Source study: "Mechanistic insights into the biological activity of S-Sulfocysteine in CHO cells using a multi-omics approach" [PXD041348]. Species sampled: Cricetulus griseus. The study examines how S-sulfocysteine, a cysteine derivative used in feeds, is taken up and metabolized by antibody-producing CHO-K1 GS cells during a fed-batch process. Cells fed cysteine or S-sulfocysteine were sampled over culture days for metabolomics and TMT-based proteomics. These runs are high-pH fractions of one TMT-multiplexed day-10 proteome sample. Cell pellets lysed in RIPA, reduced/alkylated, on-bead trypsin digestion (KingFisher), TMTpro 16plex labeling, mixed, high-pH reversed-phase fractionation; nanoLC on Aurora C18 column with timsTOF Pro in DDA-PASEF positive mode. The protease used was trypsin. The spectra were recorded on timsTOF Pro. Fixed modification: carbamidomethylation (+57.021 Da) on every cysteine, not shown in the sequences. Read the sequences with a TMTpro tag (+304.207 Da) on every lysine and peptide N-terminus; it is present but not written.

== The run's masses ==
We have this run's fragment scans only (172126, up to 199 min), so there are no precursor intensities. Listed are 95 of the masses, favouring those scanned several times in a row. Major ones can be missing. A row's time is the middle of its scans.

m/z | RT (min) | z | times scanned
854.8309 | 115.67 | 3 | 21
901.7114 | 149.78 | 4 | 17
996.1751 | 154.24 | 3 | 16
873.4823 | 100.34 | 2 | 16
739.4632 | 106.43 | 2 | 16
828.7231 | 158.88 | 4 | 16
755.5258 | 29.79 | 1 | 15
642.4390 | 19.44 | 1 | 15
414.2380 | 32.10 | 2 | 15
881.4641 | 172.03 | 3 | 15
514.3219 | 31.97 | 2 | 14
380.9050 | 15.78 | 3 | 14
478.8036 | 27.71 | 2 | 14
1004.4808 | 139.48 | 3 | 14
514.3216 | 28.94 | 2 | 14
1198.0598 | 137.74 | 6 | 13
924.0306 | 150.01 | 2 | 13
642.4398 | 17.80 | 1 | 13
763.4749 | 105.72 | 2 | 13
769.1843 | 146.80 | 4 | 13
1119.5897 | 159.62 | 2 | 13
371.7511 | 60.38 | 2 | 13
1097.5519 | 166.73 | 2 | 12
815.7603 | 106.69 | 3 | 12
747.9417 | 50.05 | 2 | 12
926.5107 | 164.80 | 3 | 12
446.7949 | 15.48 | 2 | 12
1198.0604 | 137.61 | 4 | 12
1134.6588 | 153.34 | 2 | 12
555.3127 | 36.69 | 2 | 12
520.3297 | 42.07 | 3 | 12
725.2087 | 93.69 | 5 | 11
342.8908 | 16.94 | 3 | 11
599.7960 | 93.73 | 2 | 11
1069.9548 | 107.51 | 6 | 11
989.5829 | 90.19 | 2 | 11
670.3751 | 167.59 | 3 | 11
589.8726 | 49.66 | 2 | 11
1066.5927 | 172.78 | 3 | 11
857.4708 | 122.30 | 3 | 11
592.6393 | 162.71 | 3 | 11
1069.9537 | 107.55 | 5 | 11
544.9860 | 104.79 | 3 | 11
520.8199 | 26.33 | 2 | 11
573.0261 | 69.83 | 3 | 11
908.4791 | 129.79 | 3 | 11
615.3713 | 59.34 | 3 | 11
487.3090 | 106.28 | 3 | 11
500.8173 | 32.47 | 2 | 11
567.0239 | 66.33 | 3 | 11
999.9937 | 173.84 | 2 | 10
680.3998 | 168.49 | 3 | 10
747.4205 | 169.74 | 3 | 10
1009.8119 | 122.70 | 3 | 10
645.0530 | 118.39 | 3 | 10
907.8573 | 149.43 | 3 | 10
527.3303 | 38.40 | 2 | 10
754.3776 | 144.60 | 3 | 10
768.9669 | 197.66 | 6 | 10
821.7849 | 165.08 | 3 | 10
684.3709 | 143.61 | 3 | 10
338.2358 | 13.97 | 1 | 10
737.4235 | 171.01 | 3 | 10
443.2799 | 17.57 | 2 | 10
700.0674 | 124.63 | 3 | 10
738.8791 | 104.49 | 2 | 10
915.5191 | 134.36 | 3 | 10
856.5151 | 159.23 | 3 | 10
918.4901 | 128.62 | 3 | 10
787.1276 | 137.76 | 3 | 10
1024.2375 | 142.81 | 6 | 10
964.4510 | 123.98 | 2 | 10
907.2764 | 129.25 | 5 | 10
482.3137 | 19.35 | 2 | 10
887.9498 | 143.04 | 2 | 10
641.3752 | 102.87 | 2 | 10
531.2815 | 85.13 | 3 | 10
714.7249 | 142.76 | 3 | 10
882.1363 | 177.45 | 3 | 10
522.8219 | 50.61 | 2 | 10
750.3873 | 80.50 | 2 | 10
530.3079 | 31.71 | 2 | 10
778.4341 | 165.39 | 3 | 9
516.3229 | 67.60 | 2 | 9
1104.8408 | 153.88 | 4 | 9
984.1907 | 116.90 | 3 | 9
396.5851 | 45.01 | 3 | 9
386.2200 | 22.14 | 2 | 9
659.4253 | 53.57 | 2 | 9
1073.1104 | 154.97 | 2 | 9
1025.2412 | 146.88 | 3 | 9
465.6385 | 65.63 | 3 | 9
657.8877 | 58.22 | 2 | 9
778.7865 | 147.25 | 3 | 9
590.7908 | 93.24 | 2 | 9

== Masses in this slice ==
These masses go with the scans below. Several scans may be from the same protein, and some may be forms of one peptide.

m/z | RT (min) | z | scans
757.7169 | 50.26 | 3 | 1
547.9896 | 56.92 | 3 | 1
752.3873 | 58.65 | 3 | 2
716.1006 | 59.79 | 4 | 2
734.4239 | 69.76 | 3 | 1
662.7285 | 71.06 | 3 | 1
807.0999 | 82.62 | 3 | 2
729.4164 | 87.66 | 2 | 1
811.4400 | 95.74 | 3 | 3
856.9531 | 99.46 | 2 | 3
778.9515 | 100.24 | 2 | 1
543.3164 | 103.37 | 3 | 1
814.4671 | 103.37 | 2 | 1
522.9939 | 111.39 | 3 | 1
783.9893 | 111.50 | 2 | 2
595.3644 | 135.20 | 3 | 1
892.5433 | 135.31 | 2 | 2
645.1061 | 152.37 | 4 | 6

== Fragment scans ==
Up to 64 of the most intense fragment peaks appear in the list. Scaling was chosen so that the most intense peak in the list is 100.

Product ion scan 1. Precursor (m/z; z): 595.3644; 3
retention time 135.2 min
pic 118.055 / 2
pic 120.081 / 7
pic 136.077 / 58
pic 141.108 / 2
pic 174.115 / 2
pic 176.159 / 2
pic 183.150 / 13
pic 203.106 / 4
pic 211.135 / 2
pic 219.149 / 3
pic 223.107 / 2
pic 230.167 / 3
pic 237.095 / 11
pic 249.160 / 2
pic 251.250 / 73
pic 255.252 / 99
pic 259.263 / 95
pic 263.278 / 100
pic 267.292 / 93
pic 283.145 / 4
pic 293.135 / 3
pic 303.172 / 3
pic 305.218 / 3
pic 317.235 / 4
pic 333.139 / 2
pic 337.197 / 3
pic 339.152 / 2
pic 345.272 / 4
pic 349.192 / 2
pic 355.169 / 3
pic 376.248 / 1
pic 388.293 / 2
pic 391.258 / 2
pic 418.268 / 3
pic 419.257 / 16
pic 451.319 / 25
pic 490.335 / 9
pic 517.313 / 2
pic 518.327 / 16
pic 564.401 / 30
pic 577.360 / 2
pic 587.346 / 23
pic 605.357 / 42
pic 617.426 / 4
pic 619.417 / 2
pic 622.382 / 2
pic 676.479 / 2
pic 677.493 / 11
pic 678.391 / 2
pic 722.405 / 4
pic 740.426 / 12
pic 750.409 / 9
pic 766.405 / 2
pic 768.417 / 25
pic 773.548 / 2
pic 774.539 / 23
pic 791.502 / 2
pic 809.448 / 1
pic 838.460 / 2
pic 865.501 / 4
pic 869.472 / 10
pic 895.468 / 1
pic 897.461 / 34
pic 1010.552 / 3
Fragment assignments:
m/z 451.319: y1
m/z 564.401: y2
m/z 677.493: y3
m/z 774.539: y4
m/z 419.257: b1
m/z 518.327: b2
m/z 605.357: b3
m/z 768.417: b4
m/z 897.461: b5
m/z 1010.552: b6
m/z 587.346: b3-H2O
m/z 750.409: b4-H2O
m/z 391.258: a1
m/z 490.335: a2
m/z 577.360: a3
m/z 740.426: a4
m/z 869.472: a5
m/z 136.077: imm Y
Sequence: NVSYEIPLLK (high)
From: CDK5 regulatory subunit-associated protein 3 (H671_7g18764, A0A061HW44)

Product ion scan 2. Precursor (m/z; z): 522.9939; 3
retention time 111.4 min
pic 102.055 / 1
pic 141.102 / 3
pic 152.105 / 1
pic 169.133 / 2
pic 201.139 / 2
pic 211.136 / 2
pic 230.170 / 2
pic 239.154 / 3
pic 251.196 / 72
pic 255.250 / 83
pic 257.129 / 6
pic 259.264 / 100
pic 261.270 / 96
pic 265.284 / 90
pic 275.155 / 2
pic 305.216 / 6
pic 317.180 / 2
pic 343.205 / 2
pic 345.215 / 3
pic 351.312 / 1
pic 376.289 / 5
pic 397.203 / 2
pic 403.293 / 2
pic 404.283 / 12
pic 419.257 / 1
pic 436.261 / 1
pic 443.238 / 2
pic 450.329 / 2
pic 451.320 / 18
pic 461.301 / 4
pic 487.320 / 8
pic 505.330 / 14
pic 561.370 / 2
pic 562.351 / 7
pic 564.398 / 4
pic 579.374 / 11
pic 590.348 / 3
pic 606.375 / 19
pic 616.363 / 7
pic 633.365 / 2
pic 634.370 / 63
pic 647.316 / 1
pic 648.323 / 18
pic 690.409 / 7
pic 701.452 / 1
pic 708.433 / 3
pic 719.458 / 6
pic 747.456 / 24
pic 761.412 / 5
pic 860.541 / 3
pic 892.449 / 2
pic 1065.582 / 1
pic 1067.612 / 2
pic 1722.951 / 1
Fragment assignments:
m/z 451.320: y1
m/z 579.374: y2
m/z 404.283: b1
m/z 505.330: b2
m/z 634.370: b3
m/z 747.456: b4
m/z 860.541: b5
m/z 561.370: y2-H2O
m/z 562.351: y2-NH3
m/z 690.409: y3-NH3
m/z 487.320: b2-H2O
m/z 616.363: b3-H2O
m/z 376.289: a1
m/z 606.375: a3
m/z 719.458: a4
m/z 102.055: imm E
m/z 305.216: whole tag
Sequence: VTELLQQK (high)
From: CDK5 regulatory subunit-associated protein 3 (H671_7g18764, A0A061HW44)

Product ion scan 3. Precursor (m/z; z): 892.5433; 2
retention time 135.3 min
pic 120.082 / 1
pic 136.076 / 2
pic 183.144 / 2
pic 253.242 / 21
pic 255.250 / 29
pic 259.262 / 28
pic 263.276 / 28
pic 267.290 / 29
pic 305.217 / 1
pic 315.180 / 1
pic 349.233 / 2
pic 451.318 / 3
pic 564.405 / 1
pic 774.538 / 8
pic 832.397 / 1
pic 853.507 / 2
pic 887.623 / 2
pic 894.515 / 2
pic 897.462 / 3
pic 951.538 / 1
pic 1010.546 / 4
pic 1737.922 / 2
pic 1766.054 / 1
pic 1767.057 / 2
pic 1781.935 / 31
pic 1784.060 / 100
Same neutral mass as scan 1, in a different charge state and at about the same time. Recurring here: scan 1's b5, b6, y1, y2 and y4.
Fragment assignments:
m/z 451.318: y1
m/z 564.405: y2
m/z 774.538: y4
m/z 887.623: y5
m/z 897.462: b5
m/z 1010.546: b6
m/z 136.076: imm Y
Sequence: NVSYEIPLLK (fairly high)
From: CDK5 regulatory subunit-associated protein 3 (H671_7g18764, A0A061HW44)

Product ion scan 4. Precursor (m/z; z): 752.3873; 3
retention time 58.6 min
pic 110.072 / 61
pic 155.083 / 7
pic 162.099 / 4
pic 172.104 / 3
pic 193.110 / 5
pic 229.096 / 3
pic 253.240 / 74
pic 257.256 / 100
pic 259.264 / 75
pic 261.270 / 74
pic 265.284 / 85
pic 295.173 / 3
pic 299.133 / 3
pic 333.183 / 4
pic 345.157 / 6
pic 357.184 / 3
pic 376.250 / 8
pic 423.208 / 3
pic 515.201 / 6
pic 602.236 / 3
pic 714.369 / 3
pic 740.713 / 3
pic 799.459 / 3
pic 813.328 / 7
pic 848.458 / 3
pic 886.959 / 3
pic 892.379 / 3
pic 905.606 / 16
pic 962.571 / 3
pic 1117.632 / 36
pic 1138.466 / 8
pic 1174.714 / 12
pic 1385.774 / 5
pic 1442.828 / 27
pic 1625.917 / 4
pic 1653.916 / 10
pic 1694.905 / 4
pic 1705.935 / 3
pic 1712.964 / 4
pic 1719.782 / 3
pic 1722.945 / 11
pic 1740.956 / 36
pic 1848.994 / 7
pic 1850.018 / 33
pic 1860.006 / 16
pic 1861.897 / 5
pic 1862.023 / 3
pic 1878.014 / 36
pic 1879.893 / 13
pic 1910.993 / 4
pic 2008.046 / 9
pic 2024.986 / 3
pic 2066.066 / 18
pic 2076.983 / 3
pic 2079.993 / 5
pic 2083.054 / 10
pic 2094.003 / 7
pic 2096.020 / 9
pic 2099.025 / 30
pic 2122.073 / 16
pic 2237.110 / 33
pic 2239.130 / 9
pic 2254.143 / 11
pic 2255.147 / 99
Fragment assignments:
m/z 515.201: y5
m/z 602.236: y6
m/z 813.328: y9
m/z 1138.466: y14
m/z 1879.893: y18
m/z 376.250: b1
m/z 905.606: b3
m/z 1174.714: b6
m/z 1442.828: b10
m/z 1653.916: b13
m/z 1740.956: b14
m/z 1878.014: b15
m/z 2066.066: b17
m/z 1861.897: y18-H2O
m/z 1722.945: b14-H2O
m/z 1860.006: b15-H2O
m/z 1625.917: a13
m/z 1712.964: a14
m/z 1850.018: a15
m/z 2255.147: prec
m/z 299.133: int(PGGS)
m/z 799.459: int(PKPDG)
m/z 110.072: imm H
Sequence: APKPDGPGGGPGGSHMGGN (high)
From: RNA-binding protein FUS (Fus, A0A061I8T7)

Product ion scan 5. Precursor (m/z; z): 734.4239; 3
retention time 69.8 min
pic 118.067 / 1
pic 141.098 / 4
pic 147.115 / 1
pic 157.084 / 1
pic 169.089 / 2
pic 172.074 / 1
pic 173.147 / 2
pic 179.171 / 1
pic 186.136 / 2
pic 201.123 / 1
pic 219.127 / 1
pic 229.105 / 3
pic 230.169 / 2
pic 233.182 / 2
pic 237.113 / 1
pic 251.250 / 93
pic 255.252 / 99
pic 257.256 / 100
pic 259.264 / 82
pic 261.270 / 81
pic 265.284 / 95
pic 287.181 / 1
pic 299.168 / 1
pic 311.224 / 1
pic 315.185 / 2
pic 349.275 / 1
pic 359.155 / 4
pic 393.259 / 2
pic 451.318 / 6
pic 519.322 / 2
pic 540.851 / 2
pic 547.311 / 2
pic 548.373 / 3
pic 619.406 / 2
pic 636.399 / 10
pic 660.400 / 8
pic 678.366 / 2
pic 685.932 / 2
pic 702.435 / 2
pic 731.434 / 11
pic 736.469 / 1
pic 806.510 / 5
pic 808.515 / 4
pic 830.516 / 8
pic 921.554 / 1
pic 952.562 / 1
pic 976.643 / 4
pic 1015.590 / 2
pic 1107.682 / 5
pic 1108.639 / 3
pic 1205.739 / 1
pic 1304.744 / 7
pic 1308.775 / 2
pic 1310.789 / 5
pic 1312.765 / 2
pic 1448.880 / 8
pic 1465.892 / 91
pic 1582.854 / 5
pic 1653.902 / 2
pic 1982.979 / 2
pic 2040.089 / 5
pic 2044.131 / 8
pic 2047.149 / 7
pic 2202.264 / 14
Fragment assignments:
m/z 451.318: y1
m/z 548.373: y2
m/z 619.406: y3
m/z 678.366: b4
m/z 1582.854: b9
m/z 1653.902: b10
m/z 1205.739: b6-H2O
Sequence: TNASLKEDDAPK (fairly high)
From: Nucleolar protein 1 (Nop2, G3GUM9)
Further peaks fit a co-eluting peptide: GGQLAVGQK (2+, m/z 733.45): b3 547.311, y3 636.399, b4 660.400, b5 731.434

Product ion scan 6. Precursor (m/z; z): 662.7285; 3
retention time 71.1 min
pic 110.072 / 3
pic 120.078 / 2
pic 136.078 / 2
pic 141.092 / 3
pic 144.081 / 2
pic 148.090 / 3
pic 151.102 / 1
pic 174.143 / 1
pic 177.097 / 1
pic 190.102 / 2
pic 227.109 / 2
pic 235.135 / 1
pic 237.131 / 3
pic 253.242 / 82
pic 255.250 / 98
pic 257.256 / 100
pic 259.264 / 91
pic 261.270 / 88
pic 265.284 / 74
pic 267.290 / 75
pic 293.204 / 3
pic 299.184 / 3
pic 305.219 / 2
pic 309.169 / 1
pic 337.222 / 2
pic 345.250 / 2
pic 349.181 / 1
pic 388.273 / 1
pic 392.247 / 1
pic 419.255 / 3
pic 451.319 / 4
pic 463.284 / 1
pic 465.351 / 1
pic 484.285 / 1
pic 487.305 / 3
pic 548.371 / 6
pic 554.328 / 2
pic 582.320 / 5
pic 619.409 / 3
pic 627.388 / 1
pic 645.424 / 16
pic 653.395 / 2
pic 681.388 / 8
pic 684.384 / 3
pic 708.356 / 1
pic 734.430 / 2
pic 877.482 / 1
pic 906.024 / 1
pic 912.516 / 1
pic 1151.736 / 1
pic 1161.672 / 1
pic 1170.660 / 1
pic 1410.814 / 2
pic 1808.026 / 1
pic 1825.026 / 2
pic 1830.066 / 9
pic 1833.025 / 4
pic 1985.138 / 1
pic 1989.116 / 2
Compared with scan 5, this peptide measures about 215.09 Da lighter. Shared peaks include scan 5's y1, y2 and y3. Shifted by that mass: that scan's b4 to 463.284 (b2 here).
Fragment assignments:
m/z 451.319: y1
m/z 548.371: y2
m/z 619.409: y3
m/z 734.430: y4
m/z 1410.814: y7
m/z 463.284: b2
m/z 684.384: b7²⁺
Sequence: ASLKEDDAPK (fairly high)
From: Nucleolar protein 1 (Nop2, G3GUM9)

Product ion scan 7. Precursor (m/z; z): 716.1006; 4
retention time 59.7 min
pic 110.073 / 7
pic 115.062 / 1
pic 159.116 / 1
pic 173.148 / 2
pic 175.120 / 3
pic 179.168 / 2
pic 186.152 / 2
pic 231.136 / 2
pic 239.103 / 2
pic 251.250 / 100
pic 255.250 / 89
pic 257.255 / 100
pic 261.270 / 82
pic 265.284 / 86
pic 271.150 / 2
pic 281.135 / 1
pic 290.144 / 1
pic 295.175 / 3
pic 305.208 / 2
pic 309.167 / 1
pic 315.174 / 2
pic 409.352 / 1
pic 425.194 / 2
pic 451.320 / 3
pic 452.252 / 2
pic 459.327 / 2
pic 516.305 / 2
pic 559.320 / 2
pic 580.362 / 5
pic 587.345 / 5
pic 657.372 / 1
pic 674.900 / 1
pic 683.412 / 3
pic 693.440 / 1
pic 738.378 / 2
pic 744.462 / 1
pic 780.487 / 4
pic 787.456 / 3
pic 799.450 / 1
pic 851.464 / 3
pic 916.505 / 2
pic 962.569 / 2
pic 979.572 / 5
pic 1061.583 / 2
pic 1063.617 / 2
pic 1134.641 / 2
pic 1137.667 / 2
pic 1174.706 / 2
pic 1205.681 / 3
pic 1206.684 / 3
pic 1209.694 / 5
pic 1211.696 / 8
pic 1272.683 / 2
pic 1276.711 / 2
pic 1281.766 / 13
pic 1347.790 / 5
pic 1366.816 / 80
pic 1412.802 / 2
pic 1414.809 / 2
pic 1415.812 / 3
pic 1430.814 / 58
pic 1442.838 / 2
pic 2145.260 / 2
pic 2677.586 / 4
Fragment assignments:
m/z 175.120: y1
m/z 290.144: y2
m/z 1174.706: b6
m/z 1442.838: b10
m/z 110.073: imm H
Sequence: APKPDGPGGGPGGSHMGGNYGDDR (low)
From: RNA-binding protein FUS (Fus, A0A061I8T7), if the peptide is right

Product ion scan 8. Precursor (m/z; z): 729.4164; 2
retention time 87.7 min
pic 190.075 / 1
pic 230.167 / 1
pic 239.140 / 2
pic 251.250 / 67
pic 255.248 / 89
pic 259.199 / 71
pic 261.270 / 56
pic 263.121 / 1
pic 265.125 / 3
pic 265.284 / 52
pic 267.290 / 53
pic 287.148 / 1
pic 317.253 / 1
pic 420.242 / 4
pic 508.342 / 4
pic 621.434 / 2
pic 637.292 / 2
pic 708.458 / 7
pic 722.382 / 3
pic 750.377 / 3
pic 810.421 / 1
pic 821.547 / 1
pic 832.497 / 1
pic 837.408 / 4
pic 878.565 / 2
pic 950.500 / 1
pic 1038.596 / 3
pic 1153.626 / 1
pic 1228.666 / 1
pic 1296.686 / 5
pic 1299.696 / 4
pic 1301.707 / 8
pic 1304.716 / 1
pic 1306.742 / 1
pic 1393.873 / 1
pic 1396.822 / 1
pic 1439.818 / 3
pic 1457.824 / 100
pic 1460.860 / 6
Fragment assignments:
m/z 508.342: y2
m/z 621.434: y3
m/z 708.458: y4
m/z 821.547: y5
m/z 878.565: y6
m/z 1038.596: y7
m/z 420.242: b1
m/z 637.292: b3
m/z 750.377: b4
m/z 837.408: b5
m/z 950.500: b6
m/z 722.382: a4
m/z 1457.824: prec
Sequence: DCGLSLGK (fairly high)
From: Nucleolar protein 1 (Nop2, G3GUM9)

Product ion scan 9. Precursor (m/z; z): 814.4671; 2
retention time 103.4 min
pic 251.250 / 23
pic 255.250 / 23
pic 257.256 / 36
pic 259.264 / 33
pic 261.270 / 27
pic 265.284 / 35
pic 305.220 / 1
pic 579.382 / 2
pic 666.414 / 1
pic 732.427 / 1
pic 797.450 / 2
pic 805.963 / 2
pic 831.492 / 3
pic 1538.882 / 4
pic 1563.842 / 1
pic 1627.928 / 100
Fragment assignments:
m/z 579.382: y3
m/z 666.414: y4
m/z 797.450: y5
m/z 732.427: b4
m/z 831.492: b5
m/z 1538.882: b9
m/z 805.963: prec-NH3²⁺
Sequence: ALENVMSGKA (fairly high)
From: NADH dehydrogenase [ubiquinone] 1 alpha subcomplex subunit 2 (Ndufa2, G3I592)

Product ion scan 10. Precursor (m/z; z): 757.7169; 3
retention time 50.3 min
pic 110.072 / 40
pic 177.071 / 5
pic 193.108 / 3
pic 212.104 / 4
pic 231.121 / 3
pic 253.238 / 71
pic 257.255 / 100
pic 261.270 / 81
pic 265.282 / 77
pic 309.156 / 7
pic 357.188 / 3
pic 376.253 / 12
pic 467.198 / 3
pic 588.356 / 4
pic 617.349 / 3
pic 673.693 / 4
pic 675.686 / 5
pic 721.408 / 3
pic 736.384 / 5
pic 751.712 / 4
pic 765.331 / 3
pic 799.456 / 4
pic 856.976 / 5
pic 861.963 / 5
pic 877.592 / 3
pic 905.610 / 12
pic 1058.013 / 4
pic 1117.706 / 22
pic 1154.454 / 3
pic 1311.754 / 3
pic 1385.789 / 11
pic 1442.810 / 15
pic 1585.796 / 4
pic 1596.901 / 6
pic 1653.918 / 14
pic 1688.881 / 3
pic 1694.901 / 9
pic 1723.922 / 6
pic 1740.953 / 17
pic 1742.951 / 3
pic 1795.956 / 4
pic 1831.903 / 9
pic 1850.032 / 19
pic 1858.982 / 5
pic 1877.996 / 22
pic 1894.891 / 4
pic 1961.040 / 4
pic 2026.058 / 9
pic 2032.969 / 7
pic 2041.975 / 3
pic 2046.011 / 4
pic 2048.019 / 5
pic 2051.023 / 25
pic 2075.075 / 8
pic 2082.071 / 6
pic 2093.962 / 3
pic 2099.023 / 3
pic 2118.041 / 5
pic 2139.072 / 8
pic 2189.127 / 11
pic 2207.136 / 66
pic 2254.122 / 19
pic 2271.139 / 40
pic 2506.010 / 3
Relative to scan 4, this peptide measures about 15.99 Da heavier. Shared peaks include that scan's b1, b3, b10, b13, b14 and b15. Moved by the same mass: that scan's b17 to 2082.071, y14 to 1154.454.
Fragment assignments:
m/z 1154.454: y14
m/z 376.253: b1
m/z 905.610: b3
m/z 1117.706: b5
m/z 1385.789: b9
m/z 1442.810: b10
m/z 1596.901: b12
m/z 1653.918: b13
m/z 1740.953: b14
m/z 1877.996: b15
m/z 2082.071: b17
m/z 2139.072: b18
m/z 467.198: y5-CH4SO
m/z 765.331: y9-CH4SO
m/z 1831.903: y18-CH4SO
m/z 1311.754: b8-NH3
m/z 1723.922: b14-NH3
m/z 861.963: b14-H2O²⁺
m/z 1961.040: b16-CH4SO
m/z 736.384: prec-CH4SO³⁺
m/z 751.712: prec-H2O³⁺
m/z 2271.139: prec
m/z 212.104: int(GPG)
m/z 110.072: imm H
Sequence: APKPDGPGGGPGGSHM[+15.9949]GGN (fairly high)
From: RNA-binding protein FUS (Fus, A0A061I8T7)

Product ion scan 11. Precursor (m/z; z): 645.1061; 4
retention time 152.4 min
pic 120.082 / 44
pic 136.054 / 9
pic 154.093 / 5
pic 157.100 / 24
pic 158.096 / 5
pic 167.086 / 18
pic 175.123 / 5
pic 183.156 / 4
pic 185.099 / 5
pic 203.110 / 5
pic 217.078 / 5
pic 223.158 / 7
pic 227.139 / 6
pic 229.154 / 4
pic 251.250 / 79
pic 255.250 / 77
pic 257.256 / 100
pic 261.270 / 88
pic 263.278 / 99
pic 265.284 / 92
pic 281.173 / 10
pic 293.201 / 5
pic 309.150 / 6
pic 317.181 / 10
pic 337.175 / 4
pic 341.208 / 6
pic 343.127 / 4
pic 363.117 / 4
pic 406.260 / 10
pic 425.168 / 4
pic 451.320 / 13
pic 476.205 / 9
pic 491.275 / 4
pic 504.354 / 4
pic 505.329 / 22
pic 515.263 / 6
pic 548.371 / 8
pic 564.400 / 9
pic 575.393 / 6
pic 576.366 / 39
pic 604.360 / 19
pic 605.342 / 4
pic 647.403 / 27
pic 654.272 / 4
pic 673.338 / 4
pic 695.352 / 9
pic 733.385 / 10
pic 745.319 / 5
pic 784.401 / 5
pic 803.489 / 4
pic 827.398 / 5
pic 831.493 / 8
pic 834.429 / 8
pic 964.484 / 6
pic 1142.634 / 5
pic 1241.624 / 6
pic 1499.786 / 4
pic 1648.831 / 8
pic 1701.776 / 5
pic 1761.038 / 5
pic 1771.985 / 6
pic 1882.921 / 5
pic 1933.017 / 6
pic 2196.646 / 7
Fragment assignments: no ion series assigned
Sequence: unidentified

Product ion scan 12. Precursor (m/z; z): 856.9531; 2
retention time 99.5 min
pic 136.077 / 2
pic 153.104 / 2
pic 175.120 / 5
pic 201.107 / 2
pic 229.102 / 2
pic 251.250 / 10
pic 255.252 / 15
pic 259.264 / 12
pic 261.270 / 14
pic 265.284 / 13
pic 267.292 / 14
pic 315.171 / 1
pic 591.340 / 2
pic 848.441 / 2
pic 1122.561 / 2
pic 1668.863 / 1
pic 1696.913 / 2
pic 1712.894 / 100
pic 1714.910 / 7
Fragment assignments:
m/z 175.120: y1
m/z 1122.561: y9
m/z 591.340: b3
m/z 848.441: prec-NH3²⁺
m/z 1712.894: prec
m/z 136.077: imm Y
Sequence: TGQPMINLYTDR (low)
From: RNA-binding protein FUS (Fus, A0A061I8T7), if the peptide is right

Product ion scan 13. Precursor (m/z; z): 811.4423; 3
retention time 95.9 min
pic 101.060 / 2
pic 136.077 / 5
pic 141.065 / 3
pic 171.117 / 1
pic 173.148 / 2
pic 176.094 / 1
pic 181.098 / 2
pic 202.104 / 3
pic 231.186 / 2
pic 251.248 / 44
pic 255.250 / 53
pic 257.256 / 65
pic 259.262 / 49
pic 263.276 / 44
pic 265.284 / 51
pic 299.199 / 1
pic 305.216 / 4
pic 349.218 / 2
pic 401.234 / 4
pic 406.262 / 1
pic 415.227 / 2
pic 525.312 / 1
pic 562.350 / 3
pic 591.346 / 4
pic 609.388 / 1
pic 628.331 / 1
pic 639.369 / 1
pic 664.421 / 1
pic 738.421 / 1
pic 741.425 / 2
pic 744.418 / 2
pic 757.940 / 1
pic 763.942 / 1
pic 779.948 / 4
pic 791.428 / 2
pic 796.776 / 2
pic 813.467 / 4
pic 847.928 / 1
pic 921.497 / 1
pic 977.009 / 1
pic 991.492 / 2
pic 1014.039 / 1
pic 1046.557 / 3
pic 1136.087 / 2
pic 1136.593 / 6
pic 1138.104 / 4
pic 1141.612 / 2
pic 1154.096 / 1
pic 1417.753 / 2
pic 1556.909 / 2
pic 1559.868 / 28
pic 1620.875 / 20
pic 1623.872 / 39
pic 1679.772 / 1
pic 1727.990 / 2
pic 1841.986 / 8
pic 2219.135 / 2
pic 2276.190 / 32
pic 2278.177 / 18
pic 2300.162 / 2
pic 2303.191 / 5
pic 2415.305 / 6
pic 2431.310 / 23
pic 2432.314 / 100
Fragment assignments:
m/z 609.388: y3
m/z 738.421: y4
m/z 1841.986: y13
m/z 921.497: y13²⁺
m/z 1014.039: y15²⁺
m/z 406.262: b1
m/z 591.346: b3
m/z 1046.557: b7
m/z 991.492: b15²⁺
m/z 628.331: y8-H2O²⁺
m/z 977.009: y14-NH3²⁺
m/z 2432.314: prec
m/z 136.077: imm Y
m/z 305.216: whole tag
Sequence: TGQPMINLYTDRETGK (fairly high)
From: RNA-binding protein FUS (Fus, A0A061I8T7)

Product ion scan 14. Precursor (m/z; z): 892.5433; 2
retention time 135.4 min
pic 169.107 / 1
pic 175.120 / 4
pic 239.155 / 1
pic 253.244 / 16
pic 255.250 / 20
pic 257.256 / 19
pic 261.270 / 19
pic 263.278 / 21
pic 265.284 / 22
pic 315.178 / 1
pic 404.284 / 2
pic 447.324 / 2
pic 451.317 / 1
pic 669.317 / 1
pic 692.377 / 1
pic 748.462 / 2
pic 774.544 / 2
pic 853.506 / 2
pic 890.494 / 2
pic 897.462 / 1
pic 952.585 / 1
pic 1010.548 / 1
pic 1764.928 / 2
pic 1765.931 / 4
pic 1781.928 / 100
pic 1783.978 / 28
Same precursor as scan 3 and at about the same time. Recurring here: that scan's b5, b6, y1 and y4.
Fragment assignments:
m/z 451.317: y1
m/z 774.544: y4
m/z 897.462: b5
m/z 1010.548: b6
Sequence: NVSYEIPLLK (fairly high)
From: CDK5 regulatory subunit-associated protein 3 (H671_7g18764, A0A061HW44)

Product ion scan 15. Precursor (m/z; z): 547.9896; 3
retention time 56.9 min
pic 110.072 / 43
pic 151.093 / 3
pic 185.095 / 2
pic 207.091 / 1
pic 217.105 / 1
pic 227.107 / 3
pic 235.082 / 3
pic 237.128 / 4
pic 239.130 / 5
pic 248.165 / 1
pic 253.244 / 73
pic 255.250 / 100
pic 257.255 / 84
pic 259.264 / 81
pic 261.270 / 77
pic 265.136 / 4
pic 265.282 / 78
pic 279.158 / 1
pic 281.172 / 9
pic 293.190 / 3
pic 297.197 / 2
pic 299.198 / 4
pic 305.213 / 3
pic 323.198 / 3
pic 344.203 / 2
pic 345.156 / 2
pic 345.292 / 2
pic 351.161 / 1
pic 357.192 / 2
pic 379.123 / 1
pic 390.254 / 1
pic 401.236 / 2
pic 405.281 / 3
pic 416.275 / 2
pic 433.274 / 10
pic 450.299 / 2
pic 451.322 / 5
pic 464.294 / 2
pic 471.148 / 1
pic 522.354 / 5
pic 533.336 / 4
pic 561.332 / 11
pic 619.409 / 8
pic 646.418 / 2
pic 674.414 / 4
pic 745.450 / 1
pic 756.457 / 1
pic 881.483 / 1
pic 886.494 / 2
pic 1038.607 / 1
Fragment assignments:
m/z 451.322: y1
m/z 522.354: y2
m/z 619.409: y3
m/z 756.457: y4
m/z 433.274: b1
m/z 561.332: b2
m/z 674.414: b3
m/z 886.494: b5
m/z 405.281: a1
m/z 533.336: a2
m/z 646.418: a3
m/z 110.072: imm H
m/z 305.213: whole tag
Sequence: QQLPDHPAK (fairly high)
From: Nucleolar protein 1 (Nop2, G3GUM9)

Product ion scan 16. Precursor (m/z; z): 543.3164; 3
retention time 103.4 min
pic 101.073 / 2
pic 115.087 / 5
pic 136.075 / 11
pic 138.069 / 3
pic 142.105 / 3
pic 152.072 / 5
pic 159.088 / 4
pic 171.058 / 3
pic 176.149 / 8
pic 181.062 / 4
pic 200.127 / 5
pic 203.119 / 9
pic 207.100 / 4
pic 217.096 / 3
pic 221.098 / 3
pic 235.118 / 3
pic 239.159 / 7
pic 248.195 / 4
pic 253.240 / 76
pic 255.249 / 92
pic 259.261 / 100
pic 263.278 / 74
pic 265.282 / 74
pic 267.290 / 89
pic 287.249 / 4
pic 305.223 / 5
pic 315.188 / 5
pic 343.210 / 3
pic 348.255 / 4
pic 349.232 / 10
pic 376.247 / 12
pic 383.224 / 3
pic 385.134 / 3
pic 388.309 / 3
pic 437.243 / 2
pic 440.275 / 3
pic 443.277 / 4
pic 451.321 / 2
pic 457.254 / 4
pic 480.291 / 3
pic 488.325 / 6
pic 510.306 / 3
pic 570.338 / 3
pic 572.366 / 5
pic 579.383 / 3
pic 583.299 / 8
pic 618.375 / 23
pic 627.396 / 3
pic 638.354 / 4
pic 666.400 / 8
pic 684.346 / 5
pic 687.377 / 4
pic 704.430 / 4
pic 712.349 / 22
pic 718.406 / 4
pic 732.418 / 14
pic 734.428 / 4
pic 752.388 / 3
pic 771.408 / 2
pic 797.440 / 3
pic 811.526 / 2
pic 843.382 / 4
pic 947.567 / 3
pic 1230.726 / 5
Same neutral mass as scan 9, at another charge and at about the same time. Shared peaks include scan 9's b4, y3, y4 and y5.
Fragment assignments:
m/z 579.383: y3
m/z 666.400: y4
m/z 797.440: y5
m/z 376.247: b1
m/z 618.375: b3
m/z 732.418: b4
m/z 348.255: a1
Sequence: ALENVMSGKA (fairly high)
From: NADH dehydrogenase [ubiquinone] 1 alpha subcomplex subunit 2 (Ndufa2, G3I592)

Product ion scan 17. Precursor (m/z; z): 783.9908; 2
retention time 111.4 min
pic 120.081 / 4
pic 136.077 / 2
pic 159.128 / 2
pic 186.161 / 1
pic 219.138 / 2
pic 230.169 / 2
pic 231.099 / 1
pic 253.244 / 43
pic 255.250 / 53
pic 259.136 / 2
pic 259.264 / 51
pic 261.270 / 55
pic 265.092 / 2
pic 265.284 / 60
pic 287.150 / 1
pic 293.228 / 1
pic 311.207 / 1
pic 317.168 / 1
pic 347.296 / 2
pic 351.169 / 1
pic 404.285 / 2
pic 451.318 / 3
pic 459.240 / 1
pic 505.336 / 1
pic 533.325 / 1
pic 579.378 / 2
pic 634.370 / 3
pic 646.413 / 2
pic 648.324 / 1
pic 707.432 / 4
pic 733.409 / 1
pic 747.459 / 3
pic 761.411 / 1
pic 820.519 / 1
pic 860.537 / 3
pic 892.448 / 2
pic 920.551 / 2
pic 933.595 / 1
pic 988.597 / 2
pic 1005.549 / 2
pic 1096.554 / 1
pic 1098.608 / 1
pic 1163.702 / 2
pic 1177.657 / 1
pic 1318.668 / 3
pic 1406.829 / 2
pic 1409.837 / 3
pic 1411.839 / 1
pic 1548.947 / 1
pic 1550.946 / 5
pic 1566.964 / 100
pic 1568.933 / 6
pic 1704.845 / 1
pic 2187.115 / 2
The same neutral mass as scan 2, in a different charge state and at about the same time. Shared peaks include that scan's b1, b2, b3, b4, b5, y1 and y2.
Fragment assignments:
m/z 451.318: y1
m/z 579.378: y2
m/z 707.432: y3
m/z 820.519: y4
m/z 933.595: y5
m/z 1163.702: y7
m/z 404.285: b1
m/z 505.336: b2
m/z 634.370: b3
m/z 747.459: b4
m/z 860.537: b5
m/z 988.597: b6
m/z 1566.964: prec
Sequence: VTELLQQK (fairly high)
From: CDK5 regulatory subunit-associated protein 3 (H671_7g18764, A0A061HW44)

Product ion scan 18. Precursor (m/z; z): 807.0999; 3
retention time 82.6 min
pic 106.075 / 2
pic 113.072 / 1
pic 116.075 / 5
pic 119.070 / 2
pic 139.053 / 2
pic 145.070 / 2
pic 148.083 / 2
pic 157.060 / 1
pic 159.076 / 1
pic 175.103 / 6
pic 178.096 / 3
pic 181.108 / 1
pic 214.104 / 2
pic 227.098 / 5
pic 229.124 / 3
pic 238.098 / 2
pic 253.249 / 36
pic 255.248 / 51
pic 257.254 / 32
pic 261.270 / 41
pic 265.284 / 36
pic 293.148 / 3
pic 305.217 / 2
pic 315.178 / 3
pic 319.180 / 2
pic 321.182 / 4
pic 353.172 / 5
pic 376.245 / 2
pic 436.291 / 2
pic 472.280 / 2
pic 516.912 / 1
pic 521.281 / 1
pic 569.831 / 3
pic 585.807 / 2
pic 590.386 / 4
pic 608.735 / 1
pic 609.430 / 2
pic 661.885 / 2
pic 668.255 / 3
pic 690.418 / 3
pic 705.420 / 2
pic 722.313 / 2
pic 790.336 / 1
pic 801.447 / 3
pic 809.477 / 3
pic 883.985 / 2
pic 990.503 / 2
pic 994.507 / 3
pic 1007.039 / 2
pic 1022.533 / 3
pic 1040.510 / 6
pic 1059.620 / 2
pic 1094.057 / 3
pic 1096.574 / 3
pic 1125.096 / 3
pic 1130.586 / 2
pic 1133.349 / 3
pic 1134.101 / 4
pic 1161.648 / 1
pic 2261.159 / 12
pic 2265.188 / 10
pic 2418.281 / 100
Fragment assignments:
m/z 569.831: y7²⁺
m/z 661.885: y9²⁺
m/z 1022.533: y18²⁺
m/z 376.245: b1
m/z 1040.510: b9
m/z 590.386: y2-NH3
m/z 705.420: y3-NH3
m/z 305.217: whole tag
Sequence: ASSSSASSAGALESSLDRK (low)
From: Regulation of nuclear pre-mRNA domain-containing protein 2 (A0A8C2MSB4), if the peptide is right

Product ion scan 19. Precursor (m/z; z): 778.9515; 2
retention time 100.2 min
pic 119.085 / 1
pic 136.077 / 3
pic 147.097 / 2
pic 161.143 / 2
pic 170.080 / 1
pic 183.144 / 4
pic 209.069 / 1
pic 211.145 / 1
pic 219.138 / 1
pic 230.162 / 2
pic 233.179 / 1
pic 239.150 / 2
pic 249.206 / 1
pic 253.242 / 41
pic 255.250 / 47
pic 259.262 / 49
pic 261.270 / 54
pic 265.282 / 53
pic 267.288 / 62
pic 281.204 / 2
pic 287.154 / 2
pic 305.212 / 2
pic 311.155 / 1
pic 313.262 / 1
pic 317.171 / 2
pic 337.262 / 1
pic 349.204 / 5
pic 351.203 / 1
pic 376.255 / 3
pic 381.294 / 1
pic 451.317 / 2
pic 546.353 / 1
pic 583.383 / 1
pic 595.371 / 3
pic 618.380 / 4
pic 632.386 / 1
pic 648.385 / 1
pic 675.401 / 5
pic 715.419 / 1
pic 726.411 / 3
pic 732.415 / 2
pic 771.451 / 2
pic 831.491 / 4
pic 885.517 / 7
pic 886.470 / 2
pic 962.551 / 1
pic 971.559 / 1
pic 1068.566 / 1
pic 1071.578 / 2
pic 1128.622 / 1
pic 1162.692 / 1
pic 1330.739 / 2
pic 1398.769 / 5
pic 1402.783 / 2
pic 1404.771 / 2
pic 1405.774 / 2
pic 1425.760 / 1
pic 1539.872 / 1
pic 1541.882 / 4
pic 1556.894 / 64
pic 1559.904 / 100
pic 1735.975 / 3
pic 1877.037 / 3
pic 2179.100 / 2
Against scan 9, the neutral mass is about 71.03 Da lighter. The peaks in common include scan 9's b4 and b5. Shifted by that mass: that scan's y4 to 595.371 (y3 here), y5 to 726.411 (y4 here).
Fragment assignments:
m/z 451.317: y1
m/z 595.371: y3
m/z 726.411: y4
m/z 1068.566: y7
m/z 376.255: b1
m/z 618.380: b3
m/z 732.415: b4
m/z 831.491: b5
m/z 1556.894: prec
m/z 305.212: whole tag
Sequence: ALENVMSGK (fairly high)
From: NADH dehydrogenase [ubiquinone] 1 alpha subcomplex subunit 2 (Ndufa2, G3I592)

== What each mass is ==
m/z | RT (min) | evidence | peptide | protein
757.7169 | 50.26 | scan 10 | APKPDGPGGGPGGSHM[+15.9949]GGN | Fus
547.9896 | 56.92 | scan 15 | QQLPDHPAK | Nop2
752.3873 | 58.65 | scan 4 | APKPDGPGGGPGGSHMGGN | Fus
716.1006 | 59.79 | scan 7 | APKPDGPGGGPGGSHMGGNYGDDR (uncertain) | Fus, if the peptide is right
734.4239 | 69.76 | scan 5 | TNASLKEDDAPK | Nop2
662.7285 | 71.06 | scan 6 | ASLKEDDAPK | Nop2
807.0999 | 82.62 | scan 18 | ASSSSASSAGALESSLDRK (uncertain) | Regulation of nuclear pre-mRNA domain-containing protein 2 (A0A8C2MSB4), if the peptide is right
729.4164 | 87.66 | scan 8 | DCGLSLGK | Nop2
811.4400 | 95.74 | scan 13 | TGQPMINLYTDRETGK | Fus
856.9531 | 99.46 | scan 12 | TGQPMINLYTDR (uncertain) | Fus, if the peptide is right
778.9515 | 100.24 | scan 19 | ALENVMSGK | Ndufa2
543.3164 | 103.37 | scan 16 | ALENVMSGKA | Ndufa2
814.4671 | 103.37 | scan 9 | ALENVMSGKA | Ndufa2
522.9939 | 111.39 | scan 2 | VTELLQQK | CDK5 regulatory subunit-associated protein 3 (A0A061HW44)
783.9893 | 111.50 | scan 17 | VTELLQQK | CDK5 regulatory subunit-associated protein 3 (A0A061HW44)
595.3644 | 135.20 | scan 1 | NVSYEIPLLK | CDK5 regulatory subunit-associated protein 3 (A0A061HW44)
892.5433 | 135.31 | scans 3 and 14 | NVSYEIPLLK | CDK5 regulatory subunit-associated protein 3 (A0A061HW44)
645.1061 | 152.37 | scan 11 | unknown | -

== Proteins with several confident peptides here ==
- Scans 1, 2, 3, 14 and 17: 2 peptides of CDK5 regulatory subunit-associated protein 3 (H671_7g18764, A0A061HW44). These scans cover residues 131-140 and 439-446 of its 512 residues.
- Scans 4, 10 and 13: 2 peptides of RNA-binding protein FUS (Fus, A0A061I8T7). These scans cover residues 309-324 and 441-459 of its 517 residues. Scans 7 and 12 may belong here too.
- Scans 5, 6, 8 and 15: 4 peptides of Nucleolar protein 1 (Nop2, G3GUM9). These scans cover residues 723-730 and 739-759 of its 790 residues.
- Scans 9, 16 and 19: 2 peptides of NADH dehydrogenase [ubiquinone] 1 alpha subcomplex subunit 2 (Ndufa2, G3I592). These scans cover residues 90-99 of its 99 residues.